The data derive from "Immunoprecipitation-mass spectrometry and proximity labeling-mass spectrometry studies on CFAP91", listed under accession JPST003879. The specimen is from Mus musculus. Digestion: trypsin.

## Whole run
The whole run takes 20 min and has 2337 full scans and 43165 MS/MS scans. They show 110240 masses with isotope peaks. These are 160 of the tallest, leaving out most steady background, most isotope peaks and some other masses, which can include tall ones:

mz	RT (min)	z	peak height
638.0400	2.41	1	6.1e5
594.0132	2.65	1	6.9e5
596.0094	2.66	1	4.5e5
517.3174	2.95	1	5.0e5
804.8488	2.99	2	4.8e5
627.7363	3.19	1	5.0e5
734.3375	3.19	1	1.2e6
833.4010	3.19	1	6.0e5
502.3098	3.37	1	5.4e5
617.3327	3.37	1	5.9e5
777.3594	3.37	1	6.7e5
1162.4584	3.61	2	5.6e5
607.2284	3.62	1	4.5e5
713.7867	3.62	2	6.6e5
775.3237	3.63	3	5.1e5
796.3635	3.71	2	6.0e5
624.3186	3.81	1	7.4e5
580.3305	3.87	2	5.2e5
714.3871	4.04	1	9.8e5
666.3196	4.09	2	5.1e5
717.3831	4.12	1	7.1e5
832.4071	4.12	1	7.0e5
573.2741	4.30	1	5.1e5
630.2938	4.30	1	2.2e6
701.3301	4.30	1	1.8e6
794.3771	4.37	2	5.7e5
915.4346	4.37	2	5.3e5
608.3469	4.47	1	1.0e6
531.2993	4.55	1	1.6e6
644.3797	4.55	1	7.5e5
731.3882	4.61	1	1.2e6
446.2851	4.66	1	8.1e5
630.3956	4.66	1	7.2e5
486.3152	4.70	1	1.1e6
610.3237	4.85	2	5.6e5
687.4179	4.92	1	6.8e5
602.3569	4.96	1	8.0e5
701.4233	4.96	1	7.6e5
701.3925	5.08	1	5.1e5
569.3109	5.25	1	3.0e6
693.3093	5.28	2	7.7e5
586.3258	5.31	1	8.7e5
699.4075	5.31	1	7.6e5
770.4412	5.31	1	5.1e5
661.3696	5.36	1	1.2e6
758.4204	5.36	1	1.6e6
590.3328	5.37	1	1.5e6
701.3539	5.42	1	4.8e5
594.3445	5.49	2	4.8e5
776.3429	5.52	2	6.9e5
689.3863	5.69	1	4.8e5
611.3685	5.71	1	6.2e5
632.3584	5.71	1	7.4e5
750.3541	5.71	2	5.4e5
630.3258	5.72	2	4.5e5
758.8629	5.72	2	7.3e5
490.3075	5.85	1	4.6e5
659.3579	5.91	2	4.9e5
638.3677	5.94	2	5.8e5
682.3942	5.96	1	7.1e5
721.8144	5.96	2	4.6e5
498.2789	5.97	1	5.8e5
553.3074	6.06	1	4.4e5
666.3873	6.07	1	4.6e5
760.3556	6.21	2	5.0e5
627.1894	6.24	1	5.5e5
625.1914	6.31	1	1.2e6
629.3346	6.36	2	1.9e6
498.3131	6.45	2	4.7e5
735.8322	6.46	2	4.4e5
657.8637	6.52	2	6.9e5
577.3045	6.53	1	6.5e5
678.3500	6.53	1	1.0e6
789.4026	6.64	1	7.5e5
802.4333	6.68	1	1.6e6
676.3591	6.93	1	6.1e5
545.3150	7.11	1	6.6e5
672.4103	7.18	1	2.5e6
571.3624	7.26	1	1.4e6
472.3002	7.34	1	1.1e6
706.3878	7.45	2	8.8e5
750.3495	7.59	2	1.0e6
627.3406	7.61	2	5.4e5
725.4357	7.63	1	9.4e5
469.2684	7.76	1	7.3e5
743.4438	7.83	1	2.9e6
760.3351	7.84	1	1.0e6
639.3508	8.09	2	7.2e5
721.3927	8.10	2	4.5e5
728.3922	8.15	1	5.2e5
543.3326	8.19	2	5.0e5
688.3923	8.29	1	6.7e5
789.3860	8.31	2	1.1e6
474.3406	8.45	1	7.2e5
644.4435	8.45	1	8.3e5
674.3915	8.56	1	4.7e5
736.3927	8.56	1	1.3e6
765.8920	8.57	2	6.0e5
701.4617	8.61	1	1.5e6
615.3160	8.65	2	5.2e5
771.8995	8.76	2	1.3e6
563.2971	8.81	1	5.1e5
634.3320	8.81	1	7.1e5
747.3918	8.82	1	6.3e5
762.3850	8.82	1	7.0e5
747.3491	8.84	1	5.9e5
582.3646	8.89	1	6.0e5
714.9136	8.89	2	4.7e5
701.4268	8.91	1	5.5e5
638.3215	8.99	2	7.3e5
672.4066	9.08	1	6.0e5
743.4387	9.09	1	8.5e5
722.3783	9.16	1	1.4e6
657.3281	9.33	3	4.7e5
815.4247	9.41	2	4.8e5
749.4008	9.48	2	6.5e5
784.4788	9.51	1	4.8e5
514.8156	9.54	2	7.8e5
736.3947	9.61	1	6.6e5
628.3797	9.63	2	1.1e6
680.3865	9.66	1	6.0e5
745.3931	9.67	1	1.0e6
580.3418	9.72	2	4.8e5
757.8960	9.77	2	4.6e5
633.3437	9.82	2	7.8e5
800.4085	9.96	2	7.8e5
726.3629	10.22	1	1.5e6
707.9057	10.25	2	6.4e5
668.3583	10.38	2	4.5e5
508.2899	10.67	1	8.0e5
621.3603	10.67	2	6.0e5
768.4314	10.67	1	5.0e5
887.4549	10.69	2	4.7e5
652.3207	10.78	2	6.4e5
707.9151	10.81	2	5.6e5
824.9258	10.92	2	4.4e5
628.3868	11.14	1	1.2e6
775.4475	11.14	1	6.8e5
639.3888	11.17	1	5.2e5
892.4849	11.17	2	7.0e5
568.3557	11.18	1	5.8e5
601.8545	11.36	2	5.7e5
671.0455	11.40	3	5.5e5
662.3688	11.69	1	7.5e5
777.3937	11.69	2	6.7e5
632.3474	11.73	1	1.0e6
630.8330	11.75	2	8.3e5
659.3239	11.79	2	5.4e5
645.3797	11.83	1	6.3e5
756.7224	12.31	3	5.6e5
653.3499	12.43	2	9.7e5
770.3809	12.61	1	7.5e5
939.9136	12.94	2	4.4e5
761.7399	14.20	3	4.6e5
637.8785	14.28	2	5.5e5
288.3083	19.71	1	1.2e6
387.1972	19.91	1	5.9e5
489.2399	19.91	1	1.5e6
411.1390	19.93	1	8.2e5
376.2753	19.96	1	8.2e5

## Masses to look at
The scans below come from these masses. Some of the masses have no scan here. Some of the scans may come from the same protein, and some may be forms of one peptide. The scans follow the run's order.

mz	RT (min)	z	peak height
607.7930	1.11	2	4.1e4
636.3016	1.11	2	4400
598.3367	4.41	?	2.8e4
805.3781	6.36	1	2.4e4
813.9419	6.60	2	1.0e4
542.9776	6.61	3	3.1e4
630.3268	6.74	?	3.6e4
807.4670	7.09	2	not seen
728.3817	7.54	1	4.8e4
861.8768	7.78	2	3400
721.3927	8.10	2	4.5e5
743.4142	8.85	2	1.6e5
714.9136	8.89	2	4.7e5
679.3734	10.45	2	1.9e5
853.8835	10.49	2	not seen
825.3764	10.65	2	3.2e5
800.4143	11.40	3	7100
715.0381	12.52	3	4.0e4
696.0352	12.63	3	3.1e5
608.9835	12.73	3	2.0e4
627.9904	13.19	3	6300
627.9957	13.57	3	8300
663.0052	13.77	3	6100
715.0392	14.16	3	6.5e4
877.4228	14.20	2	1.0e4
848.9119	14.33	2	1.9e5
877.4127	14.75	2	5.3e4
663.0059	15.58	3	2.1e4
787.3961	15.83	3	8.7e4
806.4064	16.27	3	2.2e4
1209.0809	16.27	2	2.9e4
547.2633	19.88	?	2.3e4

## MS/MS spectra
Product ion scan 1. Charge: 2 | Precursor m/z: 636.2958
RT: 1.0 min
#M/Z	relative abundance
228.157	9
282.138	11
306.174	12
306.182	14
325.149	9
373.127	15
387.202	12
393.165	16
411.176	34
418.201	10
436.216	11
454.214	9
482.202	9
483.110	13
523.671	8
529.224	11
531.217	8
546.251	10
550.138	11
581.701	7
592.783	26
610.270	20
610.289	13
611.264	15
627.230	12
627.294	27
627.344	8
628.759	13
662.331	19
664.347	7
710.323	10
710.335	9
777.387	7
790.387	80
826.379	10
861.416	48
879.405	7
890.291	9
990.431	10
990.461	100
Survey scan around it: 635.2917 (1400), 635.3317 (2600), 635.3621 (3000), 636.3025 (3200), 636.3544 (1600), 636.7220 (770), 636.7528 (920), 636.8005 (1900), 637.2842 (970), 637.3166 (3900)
Fragment assignments:
990.461 y8
790.387 y6
861.416 y7
627.294 parent-18^2+
592.783 y9^2+
610.270 b5
662.331 y5
482.202 b4
Interpretation: SH[Carbamidomethyl]EAQVQEMR, possible, 40% / [Carbamidomethyl]-SHEAQVQEMR, unlikely, 35%
Protein: Myosin-11 (Myh11, O08638), if the peptide is right

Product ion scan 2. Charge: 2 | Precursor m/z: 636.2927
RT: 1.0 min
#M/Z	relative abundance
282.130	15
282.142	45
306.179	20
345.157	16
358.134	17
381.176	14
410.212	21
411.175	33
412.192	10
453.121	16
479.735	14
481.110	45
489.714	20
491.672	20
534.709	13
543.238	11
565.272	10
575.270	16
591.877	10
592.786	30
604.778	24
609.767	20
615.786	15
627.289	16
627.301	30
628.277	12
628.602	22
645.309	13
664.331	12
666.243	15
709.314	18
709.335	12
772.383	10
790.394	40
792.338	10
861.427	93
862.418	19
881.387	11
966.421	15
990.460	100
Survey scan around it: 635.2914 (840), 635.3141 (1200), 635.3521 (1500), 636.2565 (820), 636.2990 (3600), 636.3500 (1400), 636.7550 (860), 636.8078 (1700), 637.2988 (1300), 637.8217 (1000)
Fragment assignments:
990.460 y8
861.427 y7
790.394 y6
592.786 y9^2+
627.289 parent-18^2+
966.421 b8
645.309 y5-17
709.335 b6
772.383 y6-18
Interpretation: SH[Carbamidomethyl]EAQVQEMR, possible, 40% / [Carbamidomethyl]-SHEAQVQEMR, unlikely, 30%
Protein: Myosin-11 (Myh11, O08638), if the peptide is right

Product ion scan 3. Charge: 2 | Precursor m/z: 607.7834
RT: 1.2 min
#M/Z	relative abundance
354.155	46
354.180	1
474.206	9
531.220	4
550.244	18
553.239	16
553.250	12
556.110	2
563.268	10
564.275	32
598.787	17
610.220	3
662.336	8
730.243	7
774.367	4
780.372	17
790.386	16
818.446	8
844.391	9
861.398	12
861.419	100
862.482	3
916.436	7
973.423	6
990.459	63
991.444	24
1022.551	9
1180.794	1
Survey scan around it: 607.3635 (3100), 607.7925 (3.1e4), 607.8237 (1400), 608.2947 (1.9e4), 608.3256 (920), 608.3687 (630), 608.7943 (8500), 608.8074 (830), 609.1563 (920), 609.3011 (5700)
Fragment assignments:
861.419 y7
990.459 y8
564.275 y9^2+
780.372 b7
598.787 parent-18^2+
553.239 b5
790.386 y6
563.268 y4
844.391 y7-17
662.336 y5
973.423 y8-17
Interpretation: SHEAQVQEMR, confident, 99%
Protein: Myosin-11 (Myh11, O08638)

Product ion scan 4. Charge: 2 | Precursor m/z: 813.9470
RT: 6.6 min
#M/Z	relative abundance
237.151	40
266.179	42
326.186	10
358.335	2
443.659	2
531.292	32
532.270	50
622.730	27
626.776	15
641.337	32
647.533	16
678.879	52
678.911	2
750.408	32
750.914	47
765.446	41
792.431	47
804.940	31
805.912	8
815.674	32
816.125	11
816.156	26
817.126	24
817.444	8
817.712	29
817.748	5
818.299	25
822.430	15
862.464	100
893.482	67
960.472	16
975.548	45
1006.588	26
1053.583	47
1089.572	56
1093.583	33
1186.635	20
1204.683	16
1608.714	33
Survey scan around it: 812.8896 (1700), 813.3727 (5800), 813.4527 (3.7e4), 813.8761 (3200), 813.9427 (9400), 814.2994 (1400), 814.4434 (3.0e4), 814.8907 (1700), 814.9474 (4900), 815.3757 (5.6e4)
Fragment assignments:
862.464 y7
893.482 b8
1089.572 y9
975.548 y8
1093.583 b10
804.940 parent-18^2+
Interpretation: HVSTLNIQLSD[Carbamidomethyl]SKK, unlikely, 25% / HVSTLNIQLSDSK[Carbamidomethyl]K, unlikely, 10%
Protein: Myosin-11 (Myh11, O08638), if the peptide is right

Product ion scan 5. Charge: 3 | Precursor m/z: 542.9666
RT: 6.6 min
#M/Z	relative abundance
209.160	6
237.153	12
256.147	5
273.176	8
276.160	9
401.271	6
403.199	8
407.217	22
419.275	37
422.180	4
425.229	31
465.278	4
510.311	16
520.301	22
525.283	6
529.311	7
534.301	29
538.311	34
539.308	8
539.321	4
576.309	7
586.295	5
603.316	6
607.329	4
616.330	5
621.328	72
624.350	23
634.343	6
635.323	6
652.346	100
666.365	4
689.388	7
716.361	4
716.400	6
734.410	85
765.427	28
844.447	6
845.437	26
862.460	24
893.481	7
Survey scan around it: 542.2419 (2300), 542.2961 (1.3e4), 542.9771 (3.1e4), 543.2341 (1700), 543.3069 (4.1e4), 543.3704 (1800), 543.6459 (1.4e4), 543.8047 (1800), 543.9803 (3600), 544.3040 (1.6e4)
Fragment assignments:
652.346 b6
734.410 y6
621.328 y5
765.427 b7
845.437 y7-17
862.460 y7
624.350 a6
893.481 b8
603.316 y5-18
635.323 b6-17
634.343 b6-18
844.447 y7-18
716.400 y6-18
Interpretation: HVSTLNIQLSD[Carbamidomethyl]SKK, unlikely, 25% / HVSTLNIQLSDSK[Carbamidomethyl]K, unlikely, 10%
Protein: Myosin-11 (Myh11, O08638), if the peptide is right

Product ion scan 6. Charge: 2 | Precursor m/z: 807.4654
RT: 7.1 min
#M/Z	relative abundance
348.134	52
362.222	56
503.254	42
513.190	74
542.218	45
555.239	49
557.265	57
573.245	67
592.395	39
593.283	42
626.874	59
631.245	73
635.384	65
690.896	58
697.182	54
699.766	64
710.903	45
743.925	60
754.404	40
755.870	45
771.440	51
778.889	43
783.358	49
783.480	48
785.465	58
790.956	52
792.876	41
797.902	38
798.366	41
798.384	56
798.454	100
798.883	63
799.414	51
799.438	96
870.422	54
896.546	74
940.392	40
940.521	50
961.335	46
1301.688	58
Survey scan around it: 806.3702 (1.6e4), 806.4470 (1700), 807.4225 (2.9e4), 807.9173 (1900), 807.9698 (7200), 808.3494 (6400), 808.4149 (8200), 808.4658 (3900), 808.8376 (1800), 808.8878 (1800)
Fragment assignments: none made
Interpretation: not identified

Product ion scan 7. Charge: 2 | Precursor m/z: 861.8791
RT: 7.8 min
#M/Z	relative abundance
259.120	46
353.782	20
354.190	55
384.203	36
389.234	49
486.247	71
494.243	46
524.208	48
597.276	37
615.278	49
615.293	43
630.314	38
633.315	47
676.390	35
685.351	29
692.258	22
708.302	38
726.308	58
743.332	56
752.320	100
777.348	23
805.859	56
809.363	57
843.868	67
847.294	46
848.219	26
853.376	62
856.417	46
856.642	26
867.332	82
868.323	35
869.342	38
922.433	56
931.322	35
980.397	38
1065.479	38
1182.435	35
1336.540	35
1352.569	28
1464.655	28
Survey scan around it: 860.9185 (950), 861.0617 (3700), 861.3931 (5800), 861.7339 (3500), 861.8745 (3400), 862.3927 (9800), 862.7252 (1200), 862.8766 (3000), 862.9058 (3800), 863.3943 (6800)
Fragment assignments:
752.320 y6
867.332 y7
853.376 parent-17^2+
726.308 b6-17
743.332 b6
615.278 b5
856.417 b7
1464.655 y12
Interpretation: [Carbamidomethyl]-NSLQDQLDEEM[Oxidation]EAK, unlikely, 30%
Protein: Myosin-11 (Myh11, O08638), if the peptide is right

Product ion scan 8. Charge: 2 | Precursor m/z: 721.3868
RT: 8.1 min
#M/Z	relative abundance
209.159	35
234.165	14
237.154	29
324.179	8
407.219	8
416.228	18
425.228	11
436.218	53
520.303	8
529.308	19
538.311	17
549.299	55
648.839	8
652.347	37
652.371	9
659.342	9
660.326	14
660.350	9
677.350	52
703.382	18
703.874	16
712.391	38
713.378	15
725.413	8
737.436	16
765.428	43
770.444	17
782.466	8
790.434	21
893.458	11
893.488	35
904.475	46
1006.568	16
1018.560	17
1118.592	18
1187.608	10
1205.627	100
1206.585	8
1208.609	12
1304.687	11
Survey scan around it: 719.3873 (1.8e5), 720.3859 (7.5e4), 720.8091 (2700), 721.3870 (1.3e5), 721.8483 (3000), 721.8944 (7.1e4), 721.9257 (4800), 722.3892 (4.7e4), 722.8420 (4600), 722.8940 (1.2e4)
Fragment assignments:
1205.627 y11
677.350 y6
904.475 y8
765.428 b7
712.391 parent-18^2+
652.347 b6
893.488 b8
790.434 y7
1118.592 y10
1006.568 b9
737.436 a7
660.326 y6-17
1208.609 b11
1304.687 y12
1187.608 y11-18
659.342 y6-18
Interpretation: HVSTLNIQLSDSK, confident, 99%
Protein: Myosin-11 (Myh11, O08638)

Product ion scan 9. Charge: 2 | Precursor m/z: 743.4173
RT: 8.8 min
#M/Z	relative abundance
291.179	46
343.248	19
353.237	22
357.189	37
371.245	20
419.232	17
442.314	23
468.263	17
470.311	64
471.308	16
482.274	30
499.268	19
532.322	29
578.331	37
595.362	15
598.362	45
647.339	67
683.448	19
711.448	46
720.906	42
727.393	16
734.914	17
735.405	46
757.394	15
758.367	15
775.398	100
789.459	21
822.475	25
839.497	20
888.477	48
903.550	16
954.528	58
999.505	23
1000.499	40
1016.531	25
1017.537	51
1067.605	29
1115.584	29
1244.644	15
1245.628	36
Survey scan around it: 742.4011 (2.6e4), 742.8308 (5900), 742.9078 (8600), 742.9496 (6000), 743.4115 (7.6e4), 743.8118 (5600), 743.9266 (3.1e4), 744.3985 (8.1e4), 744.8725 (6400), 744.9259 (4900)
Fragment assignments: none made
Interpretation: none found

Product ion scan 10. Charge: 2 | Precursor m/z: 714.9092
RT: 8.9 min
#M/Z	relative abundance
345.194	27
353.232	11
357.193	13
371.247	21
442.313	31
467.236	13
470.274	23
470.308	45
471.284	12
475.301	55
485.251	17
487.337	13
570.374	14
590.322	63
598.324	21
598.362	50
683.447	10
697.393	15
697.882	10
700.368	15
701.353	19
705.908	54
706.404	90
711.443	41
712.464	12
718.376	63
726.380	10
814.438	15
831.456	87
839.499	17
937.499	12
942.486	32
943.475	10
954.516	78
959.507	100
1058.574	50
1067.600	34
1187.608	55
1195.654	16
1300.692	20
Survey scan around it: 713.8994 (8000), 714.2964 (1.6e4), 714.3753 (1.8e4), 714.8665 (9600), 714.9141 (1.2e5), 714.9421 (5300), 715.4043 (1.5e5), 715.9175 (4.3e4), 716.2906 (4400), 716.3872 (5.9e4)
Fragment assignments:
959.507 y8
706.404 parent-17^2+
831.456 y7
954.516 b8
590.322 y5
718.376 y6
1187.608 y10
705.908 parent-18^2+
1058.574 y9
598.362 b5
711.443 b6
1067.600 b9
942.486 y8-17
598.324 b10^2+
1300.692 y11
701.353 y6-17
839.499 b7
1195.654 b10
814.438 y7-17
700.368 y6-18
937.499 b8-17
Interpretation: KLEVQLQDLQSK, confident, 99%
Protein: Myosin-11 (Myh11, O08638)

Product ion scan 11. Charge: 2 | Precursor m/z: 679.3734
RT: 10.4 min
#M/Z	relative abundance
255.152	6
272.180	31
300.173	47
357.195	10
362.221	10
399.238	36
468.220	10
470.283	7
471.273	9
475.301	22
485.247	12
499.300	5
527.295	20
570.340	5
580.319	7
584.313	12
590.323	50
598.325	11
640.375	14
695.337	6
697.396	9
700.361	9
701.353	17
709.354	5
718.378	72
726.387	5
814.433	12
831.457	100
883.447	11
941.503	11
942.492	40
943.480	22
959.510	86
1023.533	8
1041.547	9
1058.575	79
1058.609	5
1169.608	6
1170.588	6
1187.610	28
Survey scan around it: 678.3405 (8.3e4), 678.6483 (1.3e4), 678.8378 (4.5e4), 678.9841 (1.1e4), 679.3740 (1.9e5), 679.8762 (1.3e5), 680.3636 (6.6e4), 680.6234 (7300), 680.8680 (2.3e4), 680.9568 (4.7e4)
Against scan 10, the neutral mass is about 71.07 Da lighter. The peaks in common include that scan's y5, y6, y7, y8, y9 and y10. Shifted by that mass: that scan's b6 to 640.375 (b5 here), b8 to 883.447 (b7 here).
Fragment assignments:
831.457 y7
959.510 y8
1058.575 y9
718.378 y6
590.323 y5
942.492 y8-17
1187.610 y10
701.353 y6-17
640.375 b5
814.433 y7-17
941.503 y8-18
883.447 b7
1041.547 y9-17
700.361 y6-18
1169.608 y10-18
1170.588 y10-17
Interpretation: [Carbamidomethyl]-LEVQLQDLQSK, probable, 85%
Protein: Myosin-11 (Myh11, O08638)

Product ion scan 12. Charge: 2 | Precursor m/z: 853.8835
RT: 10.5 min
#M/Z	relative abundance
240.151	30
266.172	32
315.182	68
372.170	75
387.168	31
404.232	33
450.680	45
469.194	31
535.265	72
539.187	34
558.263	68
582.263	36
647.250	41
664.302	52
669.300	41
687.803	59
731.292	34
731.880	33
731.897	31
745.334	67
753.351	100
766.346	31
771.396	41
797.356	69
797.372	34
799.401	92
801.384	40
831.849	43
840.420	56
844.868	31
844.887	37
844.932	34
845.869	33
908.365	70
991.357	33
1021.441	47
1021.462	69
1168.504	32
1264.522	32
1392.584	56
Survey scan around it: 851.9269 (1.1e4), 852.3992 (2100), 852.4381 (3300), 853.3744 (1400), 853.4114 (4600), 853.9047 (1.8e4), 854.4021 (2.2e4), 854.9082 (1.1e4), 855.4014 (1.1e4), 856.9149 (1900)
Fragment assignments:
753.351 y12^2+
799.401 b7
535.265 y4
908.365 y7
687.803 y11-18^2+
1392.584 y11
664.302 y5
1021.441 y8
1264.522 y10
844.868 parent-18^2+
Interpretation: NSLQDQLDEEME[Carbamidomethyl]AK, unlikely, 35% / NSLQDQLDEEM[Carbamidomethyl]EAK, unlikely, 25% / NSLQDQLDEE[Carbamidomethyl]MEAK, unlikely, 10%
Protein: Myosin-11 (Myh11, O08638), if the peptide is right

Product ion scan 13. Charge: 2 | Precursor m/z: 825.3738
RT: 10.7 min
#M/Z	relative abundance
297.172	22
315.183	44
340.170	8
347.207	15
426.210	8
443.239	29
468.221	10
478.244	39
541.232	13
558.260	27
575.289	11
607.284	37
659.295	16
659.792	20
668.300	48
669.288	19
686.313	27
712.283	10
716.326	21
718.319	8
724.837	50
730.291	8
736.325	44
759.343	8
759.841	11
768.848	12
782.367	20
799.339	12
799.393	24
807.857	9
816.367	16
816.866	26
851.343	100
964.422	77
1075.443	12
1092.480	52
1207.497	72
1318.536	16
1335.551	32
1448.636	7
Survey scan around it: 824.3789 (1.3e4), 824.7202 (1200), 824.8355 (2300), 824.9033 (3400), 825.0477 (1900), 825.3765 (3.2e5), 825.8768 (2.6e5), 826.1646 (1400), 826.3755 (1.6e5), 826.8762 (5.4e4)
Fragment assignments:
851.343 y7
964.422 y8
1207.497 y10
1092.480 y9
724.837 y12^2+
668.300 y11^2+
736.325 y6
607.284 y5
1335.551 y11
558.260 b5
686.313 b6
816.866 parent-17^2+
799.393 b7
716.326 y12-17^2+
782.367 b7-17
659.792 y11-18^2+ iso1
669.288 b6-17
659.295 y11-18^2+
1318.536 y11-17
816.367 parent-18^2+
541.232 b5-17
1075.443 y9-17
759.841 y13-17^2+
718.319 y6-18
759.343 y13-18^2+
1448.636 y12
Interpretation: NSLQDQLDEEMEAK, confident, 99%
Protein: Myosin-11 (Myh11, O08638)

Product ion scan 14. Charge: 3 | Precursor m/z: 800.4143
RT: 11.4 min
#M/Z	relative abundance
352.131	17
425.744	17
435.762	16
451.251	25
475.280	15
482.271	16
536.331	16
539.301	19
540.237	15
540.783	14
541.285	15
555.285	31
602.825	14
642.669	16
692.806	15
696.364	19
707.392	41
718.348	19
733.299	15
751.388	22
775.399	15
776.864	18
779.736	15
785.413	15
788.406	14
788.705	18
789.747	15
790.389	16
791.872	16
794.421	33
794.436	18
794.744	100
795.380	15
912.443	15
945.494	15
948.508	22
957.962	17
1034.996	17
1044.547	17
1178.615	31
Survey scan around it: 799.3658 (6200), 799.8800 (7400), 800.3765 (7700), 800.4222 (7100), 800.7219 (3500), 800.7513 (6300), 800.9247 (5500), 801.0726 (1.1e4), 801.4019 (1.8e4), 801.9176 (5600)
Fragment assignments:
794.744 parent-17^3+
707.392 y5
794.421 parent-18^3+
1178.615 y9
751.388 b6
790.389 b13^2+
775.399 y12^2+
Interpretation: [Carbamidomethyl]-QKHTQAVEELTEQLEQFKR, unlikely, 25% / QKH[Carbamidomethyl]TQAVEELTEQLEQFKR, unlikely, 5%
Protein: Myosin-11 (Myh11, O08638), if the peptide is right

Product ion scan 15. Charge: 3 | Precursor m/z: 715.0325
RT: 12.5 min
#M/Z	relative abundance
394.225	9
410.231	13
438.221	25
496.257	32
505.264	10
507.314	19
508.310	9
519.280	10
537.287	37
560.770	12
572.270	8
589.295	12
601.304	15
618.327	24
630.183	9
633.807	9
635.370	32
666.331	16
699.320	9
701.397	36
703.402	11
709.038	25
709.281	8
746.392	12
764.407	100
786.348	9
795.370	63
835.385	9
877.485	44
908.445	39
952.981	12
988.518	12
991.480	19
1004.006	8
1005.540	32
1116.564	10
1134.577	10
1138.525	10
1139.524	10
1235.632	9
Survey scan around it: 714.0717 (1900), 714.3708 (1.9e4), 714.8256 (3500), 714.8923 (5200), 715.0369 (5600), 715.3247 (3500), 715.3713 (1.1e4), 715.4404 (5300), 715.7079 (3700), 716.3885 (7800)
Fragment assignments:
764.407 y5
795.370 b7
877.485 y6
908.445 b8
537.287 b5
635.370 y4
1005.540 y7
709.038 parent-18^3+
618.327 y9^2+
991.480 b9-18
507.314 y3
666.331 b6
952.981 y15^2+
746.392 y5-18
560.770 b10-18^2+
988.518 y7-17
1116.564 y8-18
1139.524 b10 iso1
1134.577 y8
1138.525 b10
1235.632 y9
633.807 b11^2+
Interpretation: HTQAVEELTEQLEQFK[Carbamidomethyl]R, likely, 70%
Protein: Myosin-11 (Myh11, O08638), if the peptide is right

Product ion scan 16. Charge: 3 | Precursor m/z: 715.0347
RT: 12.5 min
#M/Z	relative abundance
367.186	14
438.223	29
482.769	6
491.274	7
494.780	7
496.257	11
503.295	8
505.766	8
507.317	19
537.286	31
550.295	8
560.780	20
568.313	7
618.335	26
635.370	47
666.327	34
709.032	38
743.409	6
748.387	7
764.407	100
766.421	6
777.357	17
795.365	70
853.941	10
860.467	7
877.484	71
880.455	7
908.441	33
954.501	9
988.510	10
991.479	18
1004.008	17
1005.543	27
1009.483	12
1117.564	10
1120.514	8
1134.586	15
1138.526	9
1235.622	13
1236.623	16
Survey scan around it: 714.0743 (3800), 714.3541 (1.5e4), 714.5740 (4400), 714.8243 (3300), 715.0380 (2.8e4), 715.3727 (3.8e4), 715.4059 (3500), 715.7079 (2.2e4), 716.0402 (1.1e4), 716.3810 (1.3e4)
Fragment assignments:
764.407 y5
877.484 y6
795.365 b7
635.370 y4
709.032 parent-18^3+
666.327 b6
908.441 b8
537.286 b5
1005.543 y7
618.335 y4-17
991.479 b9-18
777.357 b7-18
1236.623 y9 iso1
1134.586 y8
1235.622 y9
1009.483 b9
988.510 y7-17
1117.564 y8-17
1138.526 b10
1120.514 b10-18
880.455 y14-17^2+
860.467 y6-17
Interpretation: HTQAVEELTEQLEQFK[Carbamidomethyl]R, likely, 70%
Protein: Myosin-11 (Myh11, O08638), if the peptide is right

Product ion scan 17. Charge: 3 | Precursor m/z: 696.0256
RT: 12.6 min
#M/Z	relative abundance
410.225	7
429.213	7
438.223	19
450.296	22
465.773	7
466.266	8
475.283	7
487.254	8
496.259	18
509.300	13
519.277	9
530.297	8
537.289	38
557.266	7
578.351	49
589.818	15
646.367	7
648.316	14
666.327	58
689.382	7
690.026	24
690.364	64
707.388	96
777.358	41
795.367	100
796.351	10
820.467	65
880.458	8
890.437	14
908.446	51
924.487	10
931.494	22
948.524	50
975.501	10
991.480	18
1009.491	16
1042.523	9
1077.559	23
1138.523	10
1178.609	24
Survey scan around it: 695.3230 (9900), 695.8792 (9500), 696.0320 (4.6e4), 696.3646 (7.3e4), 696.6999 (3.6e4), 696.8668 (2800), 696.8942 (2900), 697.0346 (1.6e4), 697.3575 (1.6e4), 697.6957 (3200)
Fragment assignments:
795.367 b7
707.388 y5
820.467 y6
690.364 y5-17
666.327 b6
908.446 b8
948.524 y7
578.351 y4
777.358 b7-18
1178.609 y9
690.026 parent-18^3+
1077.559 y8
931.494 y7-17
991.480 b9-18
1009.491 b9
589.818 y9^2+
648.316 b6-18
890.437 b8-18
924.487 y15^2+
1138.523 b10
519.277 b5-18
880.458 a8
689.382 y5-18
Interpretation: HTQAVEELTEQLEQFKR, confident, 99%
Protein: Myosin-11 (Myh11, O08638)

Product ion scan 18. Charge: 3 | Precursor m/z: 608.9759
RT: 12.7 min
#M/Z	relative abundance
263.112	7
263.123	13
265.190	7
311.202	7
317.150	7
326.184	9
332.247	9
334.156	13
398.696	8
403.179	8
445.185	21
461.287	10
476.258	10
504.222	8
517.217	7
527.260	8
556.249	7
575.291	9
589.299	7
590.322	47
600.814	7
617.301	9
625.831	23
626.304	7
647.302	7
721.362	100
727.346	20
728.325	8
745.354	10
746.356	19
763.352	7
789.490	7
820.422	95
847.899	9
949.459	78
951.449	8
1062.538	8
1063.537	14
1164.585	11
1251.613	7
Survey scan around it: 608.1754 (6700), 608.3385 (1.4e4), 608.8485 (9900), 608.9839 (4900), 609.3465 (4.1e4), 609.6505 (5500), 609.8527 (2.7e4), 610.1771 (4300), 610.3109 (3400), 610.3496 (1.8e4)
Fragment assignments:
721.362 y6
820.422 y7
949.459 y8
590.322 y5
745.354 b7-18
617.301 y11-17^2+
575.291 b5
847.899 y15-17^2+
1062.538 y9
763.352 b7
Interpretation: LQDFASTIEVMEEGKK, probable, 90%
Protein: Myosin-11 (Myh11, O08638)

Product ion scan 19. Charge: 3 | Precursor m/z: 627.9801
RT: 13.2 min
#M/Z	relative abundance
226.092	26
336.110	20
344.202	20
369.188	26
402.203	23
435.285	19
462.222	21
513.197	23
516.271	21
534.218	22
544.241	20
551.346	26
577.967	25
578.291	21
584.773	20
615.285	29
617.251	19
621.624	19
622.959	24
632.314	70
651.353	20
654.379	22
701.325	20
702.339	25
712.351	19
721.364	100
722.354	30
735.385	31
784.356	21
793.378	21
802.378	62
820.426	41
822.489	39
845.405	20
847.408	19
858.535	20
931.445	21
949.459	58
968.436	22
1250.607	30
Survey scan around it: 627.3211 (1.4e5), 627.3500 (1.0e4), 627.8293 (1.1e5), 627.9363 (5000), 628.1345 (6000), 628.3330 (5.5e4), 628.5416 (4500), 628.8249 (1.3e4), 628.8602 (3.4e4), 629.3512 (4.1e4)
Fragment assignments:
721.364 y6
632.314 b5
802.378 b7-18
949.459 y8
820.426 y7
1250.607 y11
615.285 b5-17
402.203 y7-17^2+
931.445 y8-18
701.325 b6-18
544.241 b4-17
847.408 y15-18^2+
Interpretation: [Carbamidomethyl]-LQDFASTIEVMEEGKK, possible, 40%
Protein: Myosin-11 (Myh11, O08638), if the peptide is right

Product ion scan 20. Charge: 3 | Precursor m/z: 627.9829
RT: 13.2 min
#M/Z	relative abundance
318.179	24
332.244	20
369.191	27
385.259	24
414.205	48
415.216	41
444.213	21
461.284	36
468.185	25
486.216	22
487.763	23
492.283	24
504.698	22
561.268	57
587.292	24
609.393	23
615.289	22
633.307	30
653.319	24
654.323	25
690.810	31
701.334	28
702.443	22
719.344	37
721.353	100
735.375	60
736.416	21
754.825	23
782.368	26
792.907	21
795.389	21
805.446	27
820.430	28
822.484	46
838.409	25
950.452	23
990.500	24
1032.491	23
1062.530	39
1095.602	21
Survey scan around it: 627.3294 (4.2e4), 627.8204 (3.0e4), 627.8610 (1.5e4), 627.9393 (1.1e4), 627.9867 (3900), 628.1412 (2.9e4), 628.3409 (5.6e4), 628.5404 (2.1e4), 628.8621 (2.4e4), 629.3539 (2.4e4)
Fragment assignments:
721.353 y6
561.268 b4
414.205 b3
1062.530 b9
719.344 b6
461.284 y4
701.334 b6-18
820.430 y7
615.289 b5-17
444.213 int(EEGK)
Interpretation: [Carbamidomethyl]-LQDFASTIEVMEEGKK, possible, 40%
Protein: Myosin-11 (Myh11, O08638), if the peptide is right

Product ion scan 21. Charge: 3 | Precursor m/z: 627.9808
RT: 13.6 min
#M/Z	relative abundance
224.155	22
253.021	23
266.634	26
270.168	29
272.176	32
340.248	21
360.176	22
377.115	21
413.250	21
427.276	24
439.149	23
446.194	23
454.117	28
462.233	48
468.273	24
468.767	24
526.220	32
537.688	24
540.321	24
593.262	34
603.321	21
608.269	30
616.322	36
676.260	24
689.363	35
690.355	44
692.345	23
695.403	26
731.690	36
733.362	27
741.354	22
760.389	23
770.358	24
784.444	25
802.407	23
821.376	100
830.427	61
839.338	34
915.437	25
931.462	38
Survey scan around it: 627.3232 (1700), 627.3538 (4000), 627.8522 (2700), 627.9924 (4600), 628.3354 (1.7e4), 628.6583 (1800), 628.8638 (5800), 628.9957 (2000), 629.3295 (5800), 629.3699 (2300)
Fragment assignments:
821.376 y7
931.462 b8-17
689.363 b5
593.262 y5
760.389 b6
Interpretation: [Carbamidomethyl]-KLQDFASTIEVMEEGK, unlikely, 25% / KLQD[Carbamidomethyl]FASTIEVMEEGK, unlikely, 5%
Protein: Myosin-11 (Myh11, O08638), if the peptide is right

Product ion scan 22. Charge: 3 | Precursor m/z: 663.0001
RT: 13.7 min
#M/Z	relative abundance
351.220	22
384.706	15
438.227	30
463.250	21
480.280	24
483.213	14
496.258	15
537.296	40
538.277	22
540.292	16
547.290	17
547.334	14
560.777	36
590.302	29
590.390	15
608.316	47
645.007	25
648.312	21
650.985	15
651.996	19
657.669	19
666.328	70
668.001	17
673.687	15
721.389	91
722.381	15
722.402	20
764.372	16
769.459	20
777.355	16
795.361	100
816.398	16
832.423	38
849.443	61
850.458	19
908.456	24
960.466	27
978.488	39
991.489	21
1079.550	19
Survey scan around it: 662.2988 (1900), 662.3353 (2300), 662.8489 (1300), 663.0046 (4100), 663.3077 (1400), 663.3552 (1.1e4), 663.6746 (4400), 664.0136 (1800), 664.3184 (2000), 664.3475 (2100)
Fragment assignments:
795.361 b7
721.389 y5
666.328 b6
849.443 y6
608.316 y4
978.488 y7
832.423 y6-17
560.777 b10-18^2+
590.302 y4-18
960.466 y7-18
908.456 b8
991.489 b9-18
648.312 b6-18
1079.550 y8
777.355 b7-18
496.258 b9-18^2+
Interpretation: HTQAVEELTEQLE[Carbamidomethyl]QFK, unlikely, 35%
Protein: Myosin-11 (Myh11, O08638), if the peptide is right

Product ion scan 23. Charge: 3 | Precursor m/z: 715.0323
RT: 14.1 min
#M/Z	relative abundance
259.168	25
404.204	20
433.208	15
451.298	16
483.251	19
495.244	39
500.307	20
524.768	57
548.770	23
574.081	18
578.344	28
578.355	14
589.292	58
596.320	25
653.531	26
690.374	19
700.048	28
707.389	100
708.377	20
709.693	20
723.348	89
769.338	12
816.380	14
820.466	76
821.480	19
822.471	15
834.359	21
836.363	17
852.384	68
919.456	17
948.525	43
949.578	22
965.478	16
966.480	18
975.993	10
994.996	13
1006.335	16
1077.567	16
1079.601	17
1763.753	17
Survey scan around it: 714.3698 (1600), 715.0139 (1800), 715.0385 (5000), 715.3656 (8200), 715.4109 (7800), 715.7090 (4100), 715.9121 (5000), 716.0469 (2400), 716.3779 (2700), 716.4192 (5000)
Fragment assignments:
707.389 y5
723.348 b6
820.466 y6
852.384 b7
948.525 y7
578.344 y4
834.359 b7-18
966.480 y16-17^2+
965.478 b8
1077.567 y8
975.993 b16-18^2+
Interpretation: H[Carbamidomethyl]TQAVEELTEQLEQFKR, unlikely, 30% / HTQAVE[Carbamidomethyl]ELTEQLEQFKR, unlikely, 15% / [Carbamidomethyl]-HTQAVEELTEQLEQFKR, unlikely, 10%
Protein: Myosin-11 (Myh11, O08638), if the peptide is right

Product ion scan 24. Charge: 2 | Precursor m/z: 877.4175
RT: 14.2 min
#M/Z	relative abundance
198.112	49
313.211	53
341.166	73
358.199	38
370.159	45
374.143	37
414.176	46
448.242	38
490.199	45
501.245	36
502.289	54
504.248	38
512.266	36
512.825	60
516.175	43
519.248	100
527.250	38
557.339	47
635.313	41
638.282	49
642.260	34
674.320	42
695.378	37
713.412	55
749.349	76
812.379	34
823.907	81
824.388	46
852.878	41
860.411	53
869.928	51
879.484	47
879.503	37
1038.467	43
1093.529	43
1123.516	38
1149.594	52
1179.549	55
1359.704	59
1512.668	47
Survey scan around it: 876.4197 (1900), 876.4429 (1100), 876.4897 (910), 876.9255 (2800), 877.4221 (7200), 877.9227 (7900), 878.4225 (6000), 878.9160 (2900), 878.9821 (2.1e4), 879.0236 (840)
Fragment assignments:
519.248 y4
749.349 y6
1179.549 y10
1512.668 y13
504.248 b4
812.379 y14-17^2+
Interpretation: LQDFASTIEVME[Carbamidomethyl]EGK, unlikely, 15% / LQDFASTIEVMEE[Carbamidomethyl]GK, unlikely, 15% / LQDFASTIEVM[Carbamidomethyl]EEGK, unlikely, 10%
Protein: Myosin-11 (Myh11, O08638), if the peptide is right

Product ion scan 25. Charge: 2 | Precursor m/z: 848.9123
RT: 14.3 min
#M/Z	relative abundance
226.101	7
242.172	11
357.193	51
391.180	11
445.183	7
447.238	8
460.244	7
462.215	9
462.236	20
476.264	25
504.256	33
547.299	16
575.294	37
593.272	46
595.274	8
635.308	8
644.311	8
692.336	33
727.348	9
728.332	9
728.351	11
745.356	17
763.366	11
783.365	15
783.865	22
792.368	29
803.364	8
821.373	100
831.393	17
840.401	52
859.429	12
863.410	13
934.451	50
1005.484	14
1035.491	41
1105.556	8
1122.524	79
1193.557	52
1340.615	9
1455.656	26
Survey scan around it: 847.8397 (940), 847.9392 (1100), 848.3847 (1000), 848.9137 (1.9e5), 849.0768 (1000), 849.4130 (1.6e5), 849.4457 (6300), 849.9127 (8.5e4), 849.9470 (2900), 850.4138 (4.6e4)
Compared with scan 18, the neutral mass is about 128.10 Da lighter. The peaks in common include scan 18's b5 and b7. Shifted by that mass: that scan's y5 to 462.215 (y4 here), y7 to 692.336 (y6 here), y8 to 821.373 (y7 here), y9 to 934.451 (y8 here).
Fragment assignments:
821.373 y7
1122.524 y10
1193.557 y11
840.401 parent-17^2+
934.451 y8
1035.491 y9
575.294 b5
692.336 y6
792.368 y14^2+
1455.656 y13
783.865 y14-17^2+
745.356 b7-18
783.365 y14-18^2+
1005.484 b9
859.429 b8-17
763.366 b7
728.332 y13^2+
1340.615 y12
462.215 y4
803.364 y7-18
644.311 b6-18
445.183 y4-17
Interpretation: LQDFASTIEVMEEGK, confident, 99%
Protein: Myosin-11 (Myh11, O08638)

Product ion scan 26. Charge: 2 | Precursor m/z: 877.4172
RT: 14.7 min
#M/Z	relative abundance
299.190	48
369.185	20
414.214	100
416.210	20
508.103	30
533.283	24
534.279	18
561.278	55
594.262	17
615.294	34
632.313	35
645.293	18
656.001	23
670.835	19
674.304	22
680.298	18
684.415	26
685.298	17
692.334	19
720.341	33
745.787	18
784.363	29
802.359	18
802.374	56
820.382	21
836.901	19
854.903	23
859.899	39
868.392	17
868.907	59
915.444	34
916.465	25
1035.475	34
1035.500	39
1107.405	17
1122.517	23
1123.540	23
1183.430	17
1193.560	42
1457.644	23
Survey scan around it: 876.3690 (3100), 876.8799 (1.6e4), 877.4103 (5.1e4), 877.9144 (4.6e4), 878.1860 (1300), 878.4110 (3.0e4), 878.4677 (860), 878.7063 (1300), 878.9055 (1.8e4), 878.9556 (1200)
Fragment assignments:
868.907 parent-17^2+
802.374 b7-18
561.278 b4
1193.560 y11
1035.500 y9
632.313 b5
915.444 b8-18
1122.517 y10
820.382 b7
692.334 y6
670.835 y12^2+
Interpretation: [Carbamidomethyl]-LQDFASTIEVMEEGK, possible, 40%
Protein: Myosin-11 (Myh11, O08638), if the peptide is right

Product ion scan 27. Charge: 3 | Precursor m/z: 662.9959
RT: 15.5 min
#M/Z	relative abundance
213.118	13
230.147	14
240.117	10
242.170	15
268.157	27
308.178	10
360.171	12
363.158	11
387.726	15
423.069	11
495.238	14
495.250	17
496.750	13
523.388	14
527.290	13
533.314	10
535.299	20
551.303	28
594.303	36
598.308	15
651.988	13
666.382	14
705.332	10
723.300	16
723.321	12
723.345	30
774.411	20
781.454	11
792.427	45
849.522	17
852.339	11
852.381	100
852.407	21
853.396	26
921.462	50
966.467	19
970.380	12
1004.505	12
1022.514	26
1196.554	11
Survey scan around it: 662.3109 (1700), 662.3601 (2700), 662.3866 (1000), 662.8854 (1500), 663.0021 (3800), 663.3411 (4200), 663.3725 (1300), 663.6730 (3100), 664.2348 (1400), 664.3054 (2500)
Fragment assignments:
852.381 b7
921.462 y7
792.427 y6
594.303 b5
723.345 b6
1022.514 y8
774.411 y6-18
598.308 y15^3+
495.238 b4
1004.505 y8-18
705.332 b6-18
Interpretation: [Carbamidomethyl]-HTQAVEELTEQLEQFK, unlikely, 35%
Protein: Myosin-11 (Myh11, O08638), if the peptide is right

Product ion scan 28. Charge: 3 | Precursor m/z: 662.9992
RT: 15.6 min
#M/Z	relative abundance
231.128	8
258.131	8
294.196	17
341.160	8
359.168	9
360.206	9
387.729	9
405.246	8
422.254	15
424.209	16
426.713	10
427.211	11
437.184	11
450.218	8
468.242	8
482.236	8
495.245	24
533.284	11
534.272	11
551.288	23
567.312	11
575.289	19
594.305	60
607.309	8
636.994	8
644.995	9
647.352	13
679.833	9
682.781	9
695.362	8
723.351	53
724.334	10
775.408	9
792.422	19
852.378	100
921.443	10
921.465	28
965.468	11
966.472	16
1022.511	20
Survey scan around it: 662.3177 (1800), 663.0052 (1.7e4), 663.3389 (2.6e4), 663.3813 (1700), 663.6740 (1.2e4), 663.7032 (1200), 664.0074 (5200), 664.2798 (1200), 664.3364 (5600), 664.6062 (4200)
Fragment assignments:
852.378 b7
594.305 b5
723.351 b6
921.465 y7
551.288 y4
1022.511 y8
792.422 y6
647.352 y5-17
965.468 b8
775.408 y6-17
Interpretation: [Carbamidomethyl]-HTQAVEELTEQLEQFK, unlikely, 35%
Protein: Myosin-11 (Myh11, O08638), if the peptide is right

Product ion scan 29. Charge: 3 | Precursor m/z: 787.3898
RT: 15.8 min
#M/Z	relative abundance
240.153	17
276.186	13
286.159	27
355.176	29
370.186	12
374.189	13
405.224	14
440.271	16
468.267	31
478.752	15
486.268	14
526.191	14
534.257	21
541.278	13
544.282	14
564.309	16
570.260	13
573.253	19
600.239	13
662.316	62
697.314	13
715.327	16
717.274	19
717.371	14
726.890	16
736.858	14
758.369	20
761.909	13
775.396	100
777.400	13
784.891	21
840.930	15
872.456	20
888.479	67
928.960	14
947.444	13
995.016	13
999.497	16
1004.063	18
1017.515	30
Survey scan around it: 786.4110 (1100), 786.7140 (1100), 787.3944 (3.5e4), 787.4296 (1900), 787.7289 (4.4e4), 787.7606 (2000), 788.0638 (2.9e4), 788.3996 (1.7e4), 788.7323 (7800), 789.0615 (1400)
Fragment assignments:
775.396 y6
888.479 y7
662.316 y5
1017.515 y8
534.257 y4
758.369 b8
999.497 b10
928.960 y16-18^2+
736.858 y12-17^2+
Interpretation: DVASLGSQLQDTQELLQEETR, probable, 90%
Protein: Myosin-11 (Myh11, O08638)

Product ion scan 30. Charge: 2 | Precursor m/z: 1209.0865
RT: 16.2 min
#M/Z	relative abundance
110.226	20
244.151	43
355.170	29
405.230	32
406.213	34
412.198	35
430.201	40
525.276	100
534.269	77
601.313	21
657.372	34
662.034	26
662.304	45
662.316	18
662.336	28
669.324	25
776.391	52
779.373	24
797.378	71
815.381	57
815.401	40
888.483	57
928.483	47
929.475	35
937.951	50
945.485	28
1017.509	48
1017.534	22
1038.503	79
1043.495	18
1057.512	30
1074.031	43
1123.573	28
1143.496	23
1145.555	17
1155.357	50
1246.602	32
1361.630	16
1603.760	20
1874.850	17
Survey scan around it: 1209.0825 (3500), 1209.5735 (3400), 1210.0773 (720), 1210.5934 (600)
Fragment assignments:
525.276 b5-18
1038.503 b10-18
797.378 b8-18
815.381 b8
888.483 y7
937.951 y16^2+
1017.509 y8
928.483 b9
430.201 b4
669.324 b7-18
662.316 y5
1361.630 y11
Interpretation: [Carbamidomethyl]-DVASLGSQLQDTQELLQEETR, unlikely, 30%
Protein: Myosin-11 (Myh11, O08638), if the peptide is right

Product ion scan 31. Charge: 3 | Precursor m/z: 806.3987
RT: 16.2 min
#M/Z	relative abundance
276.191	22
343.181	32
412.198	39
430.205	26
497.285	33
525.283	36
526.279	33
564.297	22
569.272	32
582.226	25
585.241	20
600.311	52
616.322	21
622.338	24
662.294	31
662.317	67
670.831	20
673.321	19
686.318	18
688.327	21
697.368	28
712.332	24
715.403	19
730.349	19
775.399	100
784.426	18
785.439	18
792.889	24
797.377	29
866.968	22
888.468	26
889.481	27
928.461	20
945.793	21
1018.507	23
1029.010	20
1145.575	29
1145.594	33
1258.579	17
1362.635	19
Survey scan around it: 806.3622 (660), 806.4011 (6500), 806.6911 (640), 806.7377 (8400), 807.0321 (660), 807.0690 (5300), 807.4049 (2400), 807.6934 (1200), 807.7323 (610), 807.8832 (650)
Fragment assignments:
775.399 y6
662.317 y5
600.311 b6
797.377 b8-18
1145.575 y9
888.468 y7
792.889 y13-18^2+
564.297 y9-18^2+
928.461 b9
1029.010 y18-18^2+
Interpretation: [Carbamidomethyl]-DVASLGSQLQDTQELLQEETR, unlikely, 25%
Protein: Myosin-11 (Myh11, O08638), if the peptide is right

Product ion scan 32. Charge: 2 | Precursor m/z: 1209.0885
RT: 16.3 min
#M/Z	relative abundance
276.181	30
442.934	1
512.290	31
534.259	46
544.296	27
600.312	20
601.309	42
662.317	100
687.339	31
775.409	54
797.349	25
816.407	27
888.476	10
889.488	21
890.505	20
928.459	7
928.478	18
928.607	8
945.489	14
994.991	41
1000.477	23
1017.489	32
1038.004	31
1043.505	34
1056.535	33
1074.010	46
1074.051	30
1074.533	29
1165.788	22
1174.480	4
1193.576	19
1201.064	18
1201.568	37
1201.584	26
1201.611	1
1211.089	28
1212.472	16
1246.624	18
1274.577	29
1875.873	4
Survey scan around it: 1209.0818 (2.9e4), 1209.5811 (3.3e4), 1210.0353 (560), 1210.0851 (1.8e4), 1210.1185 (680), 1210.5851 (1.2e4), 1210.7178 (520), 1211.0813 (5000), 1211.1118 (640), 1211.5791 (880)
Fragment assignments:
662.317 y5
775.409 y6
534.259 y4
1056.535 b10
687.339 b7
1038.004 y18^2+
1000.477 y8-17
1246.624 y10
928.478 b9
888.476 y7
Interpretation: [Carbamidomethyl]-DVASLGSQLQDTQELLQEETR, unlikely, 25%
Protein: Myosin-11 (Myh11, O08638), if the peptide is right

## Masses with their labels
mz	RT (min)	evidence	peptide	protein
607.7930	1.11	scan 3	SHEAQVQEMR	Myh11
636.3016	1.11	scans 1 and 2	SH[Carbamidomethyl]EAQVQEMR (only a guess)	Myh11, if the peptide is right
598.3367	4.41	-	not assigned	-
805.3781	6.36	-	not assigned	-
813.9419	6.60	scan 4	HVSTLNIQLSD[Carbamidomethyl]SKK (only a guess)	Myh11, if the peptide is right
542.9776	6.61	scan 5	HVSTLNIQLSD[Carbamidomethyl]SKK (only a guess)	Myh11, if the peptide is right
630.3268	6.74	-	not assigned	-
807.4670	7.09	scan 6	not assigned	-
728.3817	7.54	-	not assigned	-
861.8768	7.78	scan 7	[Carbamidomethyl]-NSLQDQLDEEM[Oxidation]EAK (only a guess)	Myh11, if the peptide is right
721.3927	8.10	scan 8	HVSTLNIQLSDSK	Myh11
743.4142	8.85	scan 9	not assigned	-
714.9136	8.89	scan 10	KLEVQLQDLQSK	Myh11
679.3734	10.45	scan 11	[Carbamidomethyl]-LEVQLQDLQSK	Myh11
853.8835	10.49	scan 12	NSLQDQLDEEME[Carbamidomethyl]AK (only a guess)	Myh11, if the peptide is right
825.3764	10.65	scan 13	NSLQDQLDEEMEAK	Myh11
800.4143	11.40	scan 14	[Carbamidomethyl]-QKHTQAVEELTEQLEQFKR (only a guess)	Myh11, if the peptide is right
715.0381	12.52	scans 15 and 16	HTQAVEELTEQLEQFK[Carbamidomethyl]R (uncertain)	Myh11, if the peptide is right
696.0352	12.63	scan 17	HTQAVEELTEQLEQFKR	Myh11
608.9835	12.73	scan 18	LQDFASTIEVMEEGKK	Myh11
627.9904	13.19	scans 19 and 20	[Carbamidomethyl]-LQDFASTIEVMEEGKK (only a guess)	Myh11, if the peptide is right
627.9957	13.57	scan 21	[Carbamidomethyl]-KLQDFASTIEVMEEGK (only a guess)	Myh11, if the peptide is right
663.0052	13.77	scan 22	HTQAVEELTEQLE[Carbamidomethyl]QFK (only a guess)	Myh11, if the peptide is right
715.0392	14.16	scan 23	H[Carbamidomethyl]TQAVEELTEQLEQFKR (only a guess)	Myh11, if the peptide is right
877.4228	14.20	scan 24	LQDFASTIEVME[Carbamidomethyl]EGK (only a guess)	Myh11, if the peptide is right
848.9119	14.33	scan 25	LQDFASTIEVMEEGK	Myh11
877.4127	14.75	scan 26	[Carbamidomethyl]-LQDFASTIEVMEEGK (only a guess)	Myh11, if the peptide is right
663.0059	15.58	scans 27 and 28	[Carbamidomethyl]-HTQAVEELTEQLEQFK (only a guess)	Myh11, if the peptide is right
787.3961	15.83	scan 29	DVASLGSQLQDTQELLQEETR	Myh11
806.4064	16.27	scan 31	[Carbamidomethyl]-DVASLGSQLQDTQELLQEETR (only a guess)	Myh11, if the peptide is right
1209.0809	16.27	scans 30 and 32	[Carbamidomethyl]-DVASLGSQLQDTQELLQEETR (only a guess)	Myh11, if the peptide is right
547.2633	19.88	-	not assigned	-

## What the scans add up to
- Scans 3, 8, 10, 11, 13, 17, 18, 25 and 29: 9 peptides of Myosin-11 (Myh11, O08638). These scans cover residues 1189-1198, 1201-1217, 1256-1267, 1309-1329, 1346-1359, 1365-1377 and 1380-1395 of its 1972 residues. Scans 1, 2, 4, 5, 7, 12, 14, 15, 16, 19, 20, 21, 22, 23, 24, 26, 27, 28, 30, 31 and 32 may belong here too.